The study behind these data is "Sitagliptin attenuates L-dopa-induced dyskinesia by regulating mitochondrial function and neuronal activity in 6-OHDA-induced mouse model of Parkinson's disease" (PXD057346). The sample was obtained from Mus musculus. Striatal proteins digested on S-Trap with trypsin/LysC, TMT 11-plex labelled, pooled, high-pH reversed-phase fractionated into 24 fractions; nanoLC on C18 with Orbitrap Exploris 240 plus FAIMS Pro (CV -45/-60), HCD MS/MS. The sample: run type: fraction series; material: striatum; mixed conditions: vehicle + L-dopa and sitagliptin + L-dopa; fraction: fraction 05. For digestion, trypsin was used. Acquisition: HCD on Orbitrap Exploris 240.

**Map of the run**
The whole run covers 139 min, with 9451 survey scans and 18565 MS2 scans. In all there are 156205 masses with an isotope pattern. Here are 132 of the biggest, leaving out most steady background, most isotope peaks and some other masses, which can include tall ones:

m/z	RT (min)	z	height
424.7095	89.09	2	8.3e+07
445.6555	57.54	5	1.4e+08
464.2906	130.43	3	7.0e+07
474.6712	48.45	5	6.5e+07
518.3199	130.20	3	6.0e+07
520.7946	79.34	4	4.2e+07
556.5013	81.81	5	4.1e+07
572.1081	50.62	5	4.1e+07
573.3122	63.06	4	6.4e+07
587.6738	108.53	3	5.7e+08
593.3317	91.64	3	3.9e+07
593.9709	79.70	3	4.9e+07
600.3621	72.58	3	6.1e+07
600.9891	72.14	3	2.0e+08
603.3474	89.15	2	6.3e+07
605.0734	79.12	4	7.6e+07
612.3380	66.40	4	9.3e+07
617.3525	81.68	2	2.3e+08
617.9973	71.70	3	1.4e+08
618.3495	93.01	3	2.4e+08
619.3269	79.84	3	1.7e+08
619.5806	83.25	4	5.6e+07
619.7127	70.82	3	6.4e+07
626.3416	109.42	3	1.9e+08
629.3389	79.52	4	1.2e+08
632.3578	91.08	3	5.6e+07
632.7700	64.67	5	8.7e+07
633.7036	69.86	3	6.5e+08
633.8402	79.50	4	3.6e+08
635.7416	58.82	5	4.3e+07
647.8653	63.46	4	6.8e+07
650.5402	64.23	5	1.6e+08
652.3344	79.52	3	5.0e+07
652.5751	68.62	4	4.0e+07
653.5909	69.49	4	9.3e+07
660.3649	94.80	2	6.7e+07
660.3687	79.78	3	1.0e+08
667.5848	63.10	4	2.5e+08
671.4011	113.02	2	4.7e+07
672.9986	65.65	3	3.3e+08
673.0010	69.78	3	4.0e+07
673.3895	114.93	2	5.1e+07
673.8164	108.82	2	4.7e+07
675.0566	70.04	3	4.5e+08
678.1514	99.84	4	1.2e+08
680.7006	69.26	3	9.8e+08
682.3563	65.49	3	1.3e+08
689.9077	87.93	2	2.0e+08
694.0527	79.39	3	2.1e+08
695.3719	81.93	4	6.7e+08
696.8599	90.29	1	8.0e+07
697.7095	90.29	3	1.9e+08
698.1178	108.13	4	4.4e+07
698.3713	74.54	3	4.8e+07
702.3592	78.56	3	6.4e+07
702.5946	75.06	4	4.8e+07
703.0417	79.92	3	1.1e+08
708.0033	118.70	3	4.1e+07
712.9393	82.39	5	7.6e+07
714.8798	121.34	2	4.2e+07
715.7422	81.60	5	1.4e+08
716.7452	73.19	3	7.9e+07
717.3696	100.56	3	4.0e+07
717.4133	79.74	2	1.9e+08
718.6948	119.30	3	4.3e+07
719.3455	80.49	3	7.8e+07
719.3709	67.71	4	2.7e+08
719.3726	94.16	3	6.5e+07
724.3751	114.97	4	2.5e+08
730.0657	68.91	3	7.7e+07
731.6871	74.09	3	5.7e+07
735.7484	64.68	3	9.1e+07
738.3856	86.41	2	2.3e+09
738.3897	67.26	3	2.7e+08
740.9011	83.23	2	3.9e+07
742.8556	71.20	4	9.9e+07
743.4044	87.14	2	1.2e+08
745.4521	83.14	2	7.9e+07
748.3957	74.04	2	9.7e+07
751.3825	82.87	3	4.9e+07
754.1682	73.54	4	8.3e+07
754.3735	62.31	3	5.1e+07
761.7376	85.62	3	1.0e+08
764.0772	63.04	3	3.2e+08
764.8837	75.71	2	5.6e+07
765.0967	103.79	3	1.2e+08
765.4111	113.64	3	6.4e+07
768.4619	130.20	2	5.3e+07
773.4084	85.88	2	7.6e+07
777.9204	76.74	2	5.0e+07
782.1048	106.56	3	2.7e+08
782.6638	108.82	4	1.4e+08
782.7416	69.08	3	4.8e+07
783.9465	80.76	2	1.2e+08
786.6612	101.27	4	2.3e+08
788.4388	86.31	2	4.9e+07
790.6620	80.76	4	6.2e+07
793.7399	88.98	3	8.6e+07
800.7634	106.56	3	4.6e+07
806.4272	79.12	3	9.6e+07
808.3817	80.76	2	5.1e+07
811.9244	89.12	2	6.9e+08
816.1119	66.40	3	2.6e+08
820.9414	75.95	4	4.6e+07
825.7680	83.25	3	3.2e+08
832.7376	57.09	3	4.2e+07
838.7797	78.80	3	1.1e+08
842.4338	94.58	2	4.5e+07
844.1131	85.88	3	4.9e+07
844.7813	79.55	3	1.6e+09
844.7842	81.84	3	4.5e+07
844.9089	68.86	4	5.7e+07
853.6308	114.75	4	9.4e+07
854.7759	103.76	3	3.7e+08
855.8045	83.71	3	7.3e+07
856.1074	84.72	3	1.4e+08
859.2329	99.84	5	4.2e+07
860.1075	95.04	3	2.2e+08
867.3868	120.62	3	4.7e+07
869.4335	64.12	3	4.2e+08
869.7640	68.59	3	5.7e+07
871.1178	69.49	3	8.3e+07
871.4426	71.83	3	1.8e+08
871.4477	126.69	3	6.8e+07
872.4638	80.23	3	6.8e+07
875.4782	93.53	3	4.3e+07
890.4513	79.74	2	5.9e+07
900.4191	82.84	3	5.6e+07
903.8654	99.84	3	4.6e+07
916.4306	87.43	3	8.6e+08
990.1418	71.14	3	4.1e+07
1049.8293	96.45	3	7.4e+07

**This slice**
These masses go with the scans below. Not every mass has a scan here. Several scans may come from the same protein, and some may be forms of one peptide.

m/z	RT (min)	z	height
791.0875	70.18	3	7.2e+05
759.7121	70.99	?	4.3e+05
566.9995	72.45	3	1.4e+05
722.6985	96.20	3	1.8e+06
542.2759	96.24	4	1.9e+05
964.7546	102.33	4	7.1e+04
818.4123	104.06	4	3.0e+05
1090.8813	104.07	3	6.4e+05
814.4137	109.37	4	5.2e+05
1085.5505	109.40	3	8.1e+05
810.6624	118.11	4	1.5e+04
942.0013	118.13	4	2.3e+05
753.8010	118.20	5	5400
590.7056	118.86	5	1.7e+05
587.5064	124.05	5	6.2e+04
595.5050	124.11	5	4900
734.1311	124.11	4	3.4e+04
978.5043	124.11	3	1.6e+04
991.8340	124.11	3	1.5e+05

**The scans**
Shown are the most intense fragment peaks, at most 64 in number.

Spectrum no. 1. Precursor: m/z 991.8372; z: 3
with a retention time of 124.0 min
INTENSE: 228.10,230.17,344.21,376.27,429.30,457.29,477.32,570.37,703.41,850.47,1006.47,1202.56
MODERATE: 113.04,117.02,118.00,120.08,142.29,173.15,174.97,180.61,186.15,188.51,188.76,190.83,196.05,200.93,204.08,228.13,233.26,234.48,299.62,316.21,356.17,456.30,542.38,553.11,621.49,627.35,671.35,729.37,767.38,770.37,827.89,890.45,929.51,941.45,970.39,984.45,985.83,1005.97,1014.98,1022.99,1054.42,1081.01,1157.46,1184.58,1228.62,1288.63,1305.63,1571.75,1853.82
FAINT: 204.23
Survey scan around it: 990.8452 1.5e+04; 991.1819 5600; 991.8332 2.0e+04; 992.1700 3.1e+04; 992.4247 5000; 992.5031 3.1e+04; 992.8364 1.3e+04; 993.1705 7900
Explained peaks:
120.08 → Imm-F
228.13 → internal LN
230.17 → whole tag
316.21 → a1
344.21 → b1
376.27 → y1
429.30 → a2
457.29 → b2
477.32 → y2
542.38 → a3
570.37 → b3
671.35 → y9^2+
703.41 → y4
850.47 → y5
929.51 → b6
985.83 → precursor-H2O^3+
1022.99 → y15^2+
1202.56 → y18^2+
1228.62 → y8
1571.75 → y11
Sequence: [TMT6plex]-NIIPFDQMTIDDLNEIFPETK[TMT6plex] + a sodium ion in place of a proton (+21.982 Da) (site open) (prob. 0.90)

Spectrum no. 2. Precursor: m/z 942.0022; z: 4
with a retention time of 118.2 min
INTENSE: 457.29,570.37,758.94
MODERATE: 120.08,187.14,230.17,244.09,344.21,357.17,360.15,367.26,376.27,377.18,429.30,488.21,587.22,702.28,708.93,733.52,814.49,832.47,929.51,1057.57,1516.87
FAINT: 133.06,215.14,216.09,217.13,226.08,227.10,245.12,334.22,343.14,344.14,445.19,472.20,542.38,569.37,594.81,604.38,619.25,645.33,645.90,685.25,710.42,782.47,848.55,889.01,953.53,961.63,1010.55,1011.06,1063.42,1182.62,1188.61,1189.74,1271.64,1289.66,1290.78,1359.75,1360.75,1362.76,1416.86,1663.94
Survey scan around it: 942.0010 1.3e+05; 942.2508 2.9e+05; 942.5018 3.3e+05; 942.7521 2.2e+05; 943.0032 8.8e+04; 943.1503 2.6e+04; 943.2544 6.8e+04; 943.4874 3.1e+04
Compared with scan 1, this peptide measures about 791.49 Da heavier. Shared peaks include scan 1's b1, b2, b3, b6 and y1.
Explained peaks:
120.08 → Imm-F
187.14 → internal TI-CO
215.14 → internal TI
216.09 → internal DQ-CO
217.13 → internal PF-CO
227.10 → internal PE
230.17 → whole tag
244.09 → internal DQ
245.12 → internal PF
344.14 → internal IDD
344.21 → b1
357.17 → internal LNE
360.15 → internal PFD
367.26 → y2^2+
376.27 → y1
429.30 → a2
445.19 → internal TIDD
457.29 → b2
472.20 → internal DLNE
488.21 → internal PFDQ
542.38 → a3
570.37 → b3
619.25 → internal PFDQM
645.90 → y6^2+
710.42 → y7^2+
733.52 → y2
758.94 → y8^2+
814.49 → b5
832.47 → y9^2+
848.55 → y3
889.01 → y10^2+
929.51 → b6
953.53 → y11^2+
961.63 → y4
1010.55 → y12^2+
1011.06 → y12^2+ iso1
1057.57 → b7
1188.61 → b8
1189.74 → y5
1271.64 → b9-H2O
1289.66 → b9
1290.78 → y6
1516.87 → y8
1663.94 → y9
Sequence: [TMT6plex]-NIIPFDQMTIDDLNEIFPETK[Succinyl]LDK[TMT6plex]K[TMT6plex] (prob. 0.90)

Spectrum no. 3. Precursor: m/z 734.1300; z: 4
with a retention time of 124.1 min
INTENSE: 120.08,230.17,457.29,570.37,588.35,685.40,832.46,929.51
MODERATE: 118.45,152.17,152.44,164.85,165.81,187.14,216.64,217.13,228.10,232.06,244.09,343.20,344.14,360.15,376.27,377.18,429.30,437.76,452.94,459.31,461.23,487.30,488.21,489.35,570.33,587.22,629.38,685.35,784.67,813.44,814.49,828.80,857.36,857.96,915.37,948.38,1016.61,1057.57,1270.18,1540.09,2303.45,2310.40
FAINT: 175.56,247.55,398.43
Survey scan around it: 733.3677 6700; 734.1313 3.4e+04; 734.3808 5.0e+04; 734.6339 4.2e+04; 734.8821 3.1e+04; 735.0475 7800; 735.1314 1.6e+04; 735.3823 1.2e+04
Against scan 1, this peptide measures about 40.00 Da lighter. Recurring here: that scan's b2, b3, b6 and y1.
Explained peaks:
120.08 → Imm-F
230.17 → whole tag
244.09 → internal DQ
343.20 → y4^2+
344.14 → internal IDD
360.15 → internal PFD
376.27 → y1
429.30 → a2
457.29 → b2
459.31 → y2
488.21 → internal PFDQ
570.33 → y3-H2O
570.37 → b3
588.35 → y3
685.40 → y4
814.49 → b5
832.46 → y5
929.51 → b6
1057.57 → b7
Sequence: [TMT6plex]-NIIPFDQMTIDDLNEIFPET[Dehydrated]K[TMT6plex] (prob. 0.85)

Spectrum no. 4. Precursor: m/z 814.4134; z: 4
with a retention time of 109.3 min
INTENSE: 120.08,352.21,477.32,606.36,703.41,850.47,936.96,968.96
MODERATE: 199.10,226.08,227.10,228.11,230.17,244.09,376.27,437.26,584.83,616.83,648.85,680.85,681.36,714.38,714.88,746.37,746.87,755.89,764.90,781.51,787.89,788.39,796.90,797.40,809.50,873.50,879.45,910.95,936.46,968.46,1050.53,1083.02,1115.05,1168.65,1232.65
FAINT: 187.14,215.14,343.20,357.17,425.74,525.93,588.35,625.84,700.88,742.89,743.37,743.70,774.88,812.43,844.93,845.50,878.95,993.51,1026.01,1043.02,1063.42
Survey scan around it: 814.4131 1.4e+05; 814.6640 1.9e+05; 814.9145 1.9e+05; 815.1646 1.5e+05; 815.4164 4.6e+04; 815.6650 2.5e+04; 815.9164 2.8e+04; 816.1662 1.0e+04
Relative to scan 1, this peptide measures about 281.13 Da heavier. Shared peaks include scan 1's y1, y2, y4 and y5.
Explained peaks:
120.08 → Imm-F
187.14 → internal TI-CO
199.10 → internal PE-CO
215.14 → internal TI
227.10 → internal PE
230.17 → whole tag
244.09 → internal DQ
343.20 → y4-H2O^2+
352.21 → y4^2+
357.17 → internal LNE
376.27 → y1
425.74 → y5^2+
437.26 → b5^2+
477.32 → y2
588.35 → y3-H2O
606.36 → y3
616.83 → b8^2+
680.85 → b9^2+
681.36 → b9^2+ iso1
703.41 → y4
746.37 → b10^2+
746.87 → b10^2+ iso1
787.89 → b11-H2O^2+
788.39 → b11-NH3^2+
796.90 → b11^2+
797.40 → b11^2+ iso1
809.50 → b5-CH4SO
844.93 → b12-NH3^2+
845.50 → a5
850.47 → y5
873.50 → b5
910.95 → b13^2+
968.46 → b14^2+
968.96 → b14^2+ iso1
1168.65 → b8-CH4SO
1232.65 → b8
Sequence: [TMT6plex]-M[Oxidation]RNIIPFDQMTIDDLNEIFPETK[TMT6plex] (prob. 0.99)

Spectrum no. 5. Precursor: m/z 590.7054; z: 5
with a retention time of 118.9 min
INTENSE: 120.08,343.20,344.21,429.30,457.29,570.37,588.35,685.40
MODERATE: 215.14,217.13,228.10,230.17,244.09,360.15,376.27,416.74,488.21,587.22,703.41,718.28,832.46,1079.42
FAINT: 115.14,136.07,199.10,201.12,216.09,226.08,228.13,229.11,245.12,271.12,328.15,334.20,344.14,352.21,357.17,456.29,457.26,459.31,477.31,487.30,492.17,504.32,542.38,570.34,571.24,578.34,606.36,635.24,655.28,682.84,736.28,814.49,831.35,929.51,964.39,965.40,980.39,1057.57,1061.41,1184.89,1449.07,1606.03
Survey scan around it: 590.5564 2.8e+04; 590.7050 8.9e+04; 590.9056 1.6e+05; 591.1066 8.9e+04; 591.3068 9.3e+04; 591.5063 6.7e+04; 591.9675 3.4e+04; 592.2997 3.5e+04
Explained peaks: no ion series assigned
Sequence: no reliable match

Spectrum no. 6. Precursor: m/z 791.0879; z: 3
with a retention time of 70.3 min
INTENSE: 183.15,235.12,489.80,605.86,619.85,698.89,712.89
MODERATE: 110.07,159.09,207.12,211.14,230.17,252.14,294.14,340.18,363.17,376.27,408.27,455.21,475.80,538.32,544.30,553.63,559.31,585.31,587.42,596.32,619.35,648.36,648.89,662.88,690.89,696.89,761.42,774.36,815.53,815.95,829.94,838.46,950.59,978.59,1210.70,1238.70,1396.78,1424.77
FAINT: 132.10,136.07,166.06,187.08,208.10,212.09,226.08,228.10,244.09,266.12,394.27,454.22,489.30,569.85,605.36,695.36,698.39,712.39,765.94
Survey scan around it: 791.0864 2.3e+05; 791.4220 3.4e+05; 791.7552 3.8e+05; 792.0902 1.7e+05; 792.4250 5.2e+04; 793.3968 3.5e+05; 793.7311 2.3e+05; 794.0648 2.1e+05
Explained peaks:
110.07 → Imm-H
132.10 → y1
136.07 → Imm-Y
159.09 → Imm-W
183.15 → internal PI-CO
207.12 → internal PH-CO
211.14 → internal PI
226.08 → internal EN-H2O
230.17 → whole tag
235.12 → internal PH
244.09 → internal EN
266.12 → internal HQ
340.18 → internal PIE
363.17 → internal PHQ
408.27 → b2^2+
454.22 → internal PIEN
489.80 → b3^2+
538.32 → b4^2+
585.31 → y5
587.42 → b1
619.85 → b5^2+
695.36 → y6-H2O
712.89 → b6^2+
761.42 → b7^2+
815.53 → b2
829.94 → b8^2+
950.59 → a3
978.59 → b3
1210.70 → a5
1238.70 → b5
1396.78 → a6
1424.77 → b6
Sequence: [TMT6plex]-K[TMT6plex]K[Succinyl]YPYWPHQPIENL (prob. 0.90)

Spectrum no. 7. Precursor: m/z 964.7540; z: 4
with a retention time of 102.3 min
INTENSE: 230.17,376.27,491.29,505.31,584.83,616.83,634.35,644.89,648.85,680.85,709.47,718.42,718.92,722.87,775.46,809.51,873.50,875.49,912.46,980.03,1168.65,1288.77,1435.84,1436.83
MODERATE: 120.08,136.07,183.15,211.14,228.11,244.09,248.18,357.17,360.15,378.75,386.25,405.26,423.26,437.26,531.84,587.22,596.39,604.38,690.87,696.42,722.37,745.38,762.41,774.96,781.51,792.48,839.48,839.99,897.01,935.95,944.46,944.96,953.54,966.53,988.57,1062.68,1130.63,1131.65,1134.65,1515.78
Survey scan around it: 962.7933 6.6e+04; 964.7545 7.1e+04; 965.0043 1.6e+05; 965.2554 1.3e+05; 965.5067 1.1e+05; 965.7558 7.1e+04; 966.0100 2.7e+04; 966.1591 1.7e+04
Compared with scan 4, this peptide measures about 601.36 Da heavier. Shared peaks include scan 4's b5, b5^2+, b8^2+, b9^2+ and y1.
Explained peaks:
120.08 → Imm-F
230.17 → whole tag
357.17 → internal LNE
360.15 → internal PFD
376.27 → y1
437.26 → b5^2+
491.29 → y2
531.84 → y5^2+
604.38 → y3
616.83 → b8^2+
644.89 → y7^2+
680.85 → b9^2+
696.42 → b4-CH4SO
718.42 → y8^2+
718.92 → y8^2+ iso1
774.96 → y9^2+
775.46 → y9^2+ iso1
809.51 → b5-CH4SO
839.48 → y10^2+
839.99 → y10^2+ iso1
873.50 → b5
1062.68 → y5
1168.65 → b8-CH4SO
1288.77 → y7
1435.84 → y8
1436.83 → y8 iso1
Sequence: [TMT6plex]-M[Oxidation]RNIIPFDQM[Oxidation]TIDDLNEIFPETK[TMT6plex]LDK[TMT6plex] (prob. 0.90)

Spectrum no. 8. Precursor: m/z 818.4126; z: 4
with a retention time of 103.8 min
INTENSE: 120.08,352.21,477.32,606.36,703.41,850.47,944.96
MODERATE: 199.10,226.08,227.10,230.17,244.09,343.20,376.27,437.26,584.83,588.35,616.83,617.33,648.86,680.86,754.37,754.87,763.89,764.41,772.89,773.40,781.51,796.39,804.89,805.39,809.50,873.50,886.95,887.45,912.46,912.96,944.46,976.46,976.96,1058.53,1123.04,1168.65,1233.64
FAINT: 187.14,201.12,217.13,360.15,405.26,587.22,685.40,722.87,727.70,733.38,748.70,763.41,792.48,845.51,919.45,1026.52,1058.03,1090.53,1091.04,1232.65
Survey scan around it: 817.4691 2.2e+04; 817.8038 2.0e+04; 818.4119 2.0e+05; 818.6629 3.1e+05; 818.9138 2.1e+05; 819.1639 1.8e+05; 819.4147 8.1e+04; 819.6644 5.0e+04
Compared with scan 4, the neutral mass is about 16.00 Da heavier. The peaks in common include that scan's b8^2+, b9^2+, y1, y2, y3, y4, y4^2+ and y5. Moved by the same mass, divided by the ion's charge: scan 4's b10^2+ to 754.37, b11^2+ to 804.89, b14^2+ to 976.46.
Explained peaks:
120.08 → Imm-F
199.10 → internal PE-CO
227.10 → internal PE
230.17 → whole tag
244.09 → internal DQ
343.20 → y4-H2O^2+
352.21 → y4^2+
360.15 → internal PFD
376.27 → y1
437.26 → b5^2+
477.32 → y2
588.35 → y3-H2O
606.36 → y3
616.83 → b8^2+
617.33 → b8^2+ iso1
680.86 → b9^2+
685.40 → y4-H2O
703.41 → y4
754.37 → b10^2+
754.87 → b10^2+ iso1
804.89 → b11^2+
805.39 → b11^2+ iso1
809.50 → b5-CH4SO
845.51 → a5
850.47 → y5
873.50 → b5
976.46 → b14^2+
976.96 → b14^2+ iso1
1168.65 → b8-CH4SO
1232.65 → b8
1233.64 → b8 iso1
Sequence: [TMT6plex]-M[Oxidation]RNIIPFDQM[Oxidation]TIDDLNEIFPETK[TMT6plex] (prob. 0.99)

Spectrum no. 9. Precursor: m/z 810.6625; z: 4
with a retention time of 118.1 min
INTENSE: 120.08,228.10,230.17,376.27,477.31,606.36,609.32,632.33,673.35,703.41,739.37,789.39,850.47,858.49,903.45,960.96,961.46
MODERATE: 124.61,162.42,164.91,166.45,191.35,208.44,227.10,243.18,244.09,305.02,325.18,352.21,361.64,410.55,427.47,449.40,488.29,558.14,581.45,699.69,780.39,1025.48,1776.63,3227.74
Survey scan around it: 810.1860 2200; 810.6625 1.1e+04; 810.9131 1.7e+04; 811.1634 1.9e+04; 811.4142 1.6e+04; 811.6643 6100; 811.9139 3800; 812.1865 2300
Relative to scan 4, the neutral mass is about 15.00 Da lighter. The peaks in common include that scan's y1, y2, y3, y4, y4^2+ and y5. Moved by the same mass, divided by the ion's charge: that scan's b5 to 858.49, b8^2+ to 609.32, b9^2+ to 673.35, b11^2+ to 789.39, b13^2+ to 903.45.
Explained peaks:
120.08 → Imm-F
227.10 → internal PE
230.17 → whole tag
244.09 → internal DQ
352.21 → y4^2+
376.27 → y1
477.31 → y2
606.36 → y3
609.32 → b8^2+
632.33 → b3
673.35 → b9^2+
703.41 → y4
780.39 → b11-H2O^2+
789.39 → b11^2+
850.47 → y5
858.49 → b5
903.45 → b13^2+
960.96 → b14^2+
961.46 → b14^2+ iso1
Sequence: [TMT6plex]-MRN[Deamidated]IIPFDQMTIDDLNEIFPETK[TMT6plex] (prob. 0.98)

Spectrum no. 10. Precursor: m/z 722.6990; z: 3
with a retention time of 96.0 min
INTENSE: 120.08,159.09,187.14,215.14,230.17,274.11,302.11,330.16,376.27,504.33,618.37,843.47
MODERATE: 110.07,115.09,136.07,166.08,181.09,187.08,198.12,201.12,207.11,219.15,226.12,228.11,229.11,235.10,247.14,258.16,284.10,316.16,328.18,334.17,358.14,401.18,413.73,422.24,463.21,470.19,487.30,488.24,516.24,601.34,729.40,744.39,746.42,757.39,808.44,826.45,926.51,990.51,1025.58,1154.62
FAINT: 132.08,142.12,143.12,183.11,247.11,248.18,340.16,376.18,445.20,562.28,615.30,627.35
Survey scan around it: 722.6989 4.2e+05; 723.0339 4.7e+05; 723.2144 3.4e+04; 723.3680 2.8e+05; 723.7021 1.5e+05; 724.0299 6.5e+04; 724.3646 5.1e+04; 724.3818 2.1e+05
Explained peaks:
120.08 → Imm-F
159.09 → Imm-W
187.14 → a2
198.12 → internal PQ-CO
201.12 → internal ID-CO
207.11 → internal SF-CO
215.14 → b2
219.15 → internal FV-CO
226.12 → internal PQ
229.11 → internal ID
230.17 → whole tag
235.10 → internal SF
247.11 → internal VM[Oxidation]
247.14 → internal FV
274.11 → internal DW-CO
302.11 → internal DW
316.16 → internal VSF-H2O
328.18 → internal VEV
330.16 → b3
334.17 → internal VSF
340.16 → internal PQN
376.18 → internal FVE
376.27 → y1
401.18 → internal DWV
413.73 → y5-NH3^2+
422.24 → y5^2+
463.21 → internal SFVE
487.30 → y2-NH3
488.24 → a4
504.33 → y2
516.24 → b4
601.34 → y3-NH3
615.30 → b5
618.37 → y3
729.40 → y4-NH3
746.42 → y4
826.45 → y5-NH3
843.47 → y5
926.51 → y6-CH4SO
990.51 → y6
1025.58 → y7-CH4SO
1154.62 → y8-CH4SO
Sequence: TIDWVSFVEVM[Oxidation]PQNQK[TMT6plex] (prob. 0.99)

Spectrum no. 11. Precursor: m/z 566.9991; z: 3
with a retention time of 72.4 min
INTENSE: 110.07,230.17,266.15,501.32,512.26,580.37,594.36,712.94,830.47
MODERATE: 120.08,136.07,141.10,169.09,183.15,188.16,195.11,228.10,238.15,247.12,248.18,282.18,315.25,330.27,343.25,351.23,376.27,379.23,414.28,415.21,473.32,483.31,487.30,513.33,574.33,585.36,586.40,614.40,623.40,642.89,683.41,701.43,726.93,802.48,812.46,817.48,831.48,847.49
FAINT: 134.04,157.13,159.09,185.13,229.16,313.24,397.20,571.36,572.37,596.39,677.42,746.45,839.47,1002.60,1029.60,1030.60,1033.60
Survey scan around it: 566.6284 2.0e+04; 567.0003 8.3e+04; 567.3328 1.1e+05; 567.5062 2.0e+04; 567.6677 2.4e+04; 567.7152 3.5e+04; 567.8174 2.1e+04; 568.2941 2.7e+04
Explained peaks:
134.04 → y1
141.10 → internal PA-CO
157.13 → internal AI-CO
169.09 → internal PA
185.13 → internal AI
195.11 → internal PP
230.17 → whole tag
247.12 → y2
266.15 → internal PPA
282.18 → internal PAI
315.25 → a1
343.25 → b1
379.23 → internal PPAI
397.20 → y4-H2O
414.28 → b2
415.21 → y4
473.32 → a3
483.31 → b3-H2O
487.30 → internal EK[TMT6plex]
501.32 → b3
512.26 → y5
574.33 → internal SEK[TMT6plex]
585.36 → b7-H2O^2+
586.40 → a4
594.36 → b7^2+
596.39 → b4-H2O
614.40 → b4
623.40 → internal K[TMT6plex]PPA
642.89 → b8^2+
683.41 → b5-H2O
701.43 → b5
726.93 → b10^2+
802.48 → a6
812.46 → b6-H2O
830.47 → b6
Sequence: [TMT6plex]-LASLSEK[TMT6plex]PPAID (prob. 0.99)

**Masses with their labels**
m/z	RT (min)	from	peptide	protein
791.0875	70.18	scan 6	[TMT6plex]-K[TMT6plex]K[Succinyl]YPYWPHQPIENL	Atp5pd
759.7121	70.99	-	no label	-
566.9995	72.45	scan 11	[TMT6plex]-LASLSEK[TMT6plex]PPAID	Atp5pd
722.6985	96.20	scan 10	TIDWVSFVEVM[Oxidation]PQNQK[TMT6plex]	Atp5pd
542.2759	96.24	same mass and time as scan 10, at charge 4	TIDWVSFVEVM[Oxidation]PQNQK[TMT6plex]	Atp5pd
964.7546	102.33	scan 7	[TMT6plex]-M[Oxidation]RNIIPFDQM[Oxidation]TIDDLNEIFPETK[TMT6plex]LDK[TMT6plex]	Atp5pd
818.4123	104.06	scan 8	[TMT6plex]-M[Oxidation]RNIIPFDQM[Oxidation]TIDDLNEIFPETK[TMT6plex]	Atp5pd
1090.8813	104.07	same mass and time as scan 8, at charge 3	[TMT6plex]-M[Oxidation]RNIIPFDQM[Oxidation]TIDDLNEIFPETK[TMT6plex]	Atp5pd
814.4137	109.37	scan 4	[TMT6plex]-M[Oxidation]RNIIPFDQMTIDDLNEIFPETK[TMT6plex]	Atp5pd
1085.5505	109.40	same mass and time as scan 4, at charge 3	[TMT6plex]-M[Oxidation]RNIIPFDQMTIDDLNEIFPETK[TMT6plex]	Atp5pd
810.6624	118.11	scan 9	[TMT6plex]-MRN[Deamidated]IIPFDQMTIDDLNEIFPETK[TMT6plex]	Atp5pd
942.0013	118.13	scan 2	[TMT6plex]-NIIPFDQMTIDDLNEIFPETK[Succinyl]LDK[TMT6plex]K[TMT6plex]	Atp5pd
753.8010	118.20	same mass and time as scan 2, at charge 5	[TMT6plex]-NIIPFDQMTIDDLNEIFPETK[Succinyl]LDK[TMT6plex]K[TMT6plex]	Atp5pd
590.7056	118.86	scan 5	no label	-
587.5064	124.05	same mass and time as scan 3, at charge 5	[TMT6plex]-NIIPFDQMTIDDLNEIFPET[Dehydrated]K[TMT6plex]	Atp5pd
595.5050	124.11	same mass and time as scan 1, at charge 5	[TMT6plex]-NIIPFDQMTIDDLNEIFPETK[TMT6plex] with a sodium ion in place of a proton (+21.982 Da) (unlocalised)	Atp5pd
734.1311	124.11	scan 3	[TMT6plex]-NIIPFDQMTIDDLNEIFPET[Dehydrated]K[TMT6plex]	Atp5pd
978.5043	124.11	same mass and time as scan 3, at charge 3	[TMT6plex]-NIIPFDQMTIDDLNEIFPET[Dehydrated]K[TMT6plex]	Atp5pd
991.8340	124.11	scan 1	[TMT6plex]-NIIPFDQMTIDDLNEIFPETK[TMT6plex], carrying a sodium ion in place of a proton (+21.982 Da) at an undetermined site	Atp5pd

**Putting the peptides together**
- Scans 1, 2, 3, 4, 6, 7, 8, 9, 10 and 11: 7 peptides of ATP synthase peripheral stalk subunit d, mitochondrial (Atp5pd, Q9DCX2). These scans cover residues 10-25, 42-53 and 122-161 of its 161 residues.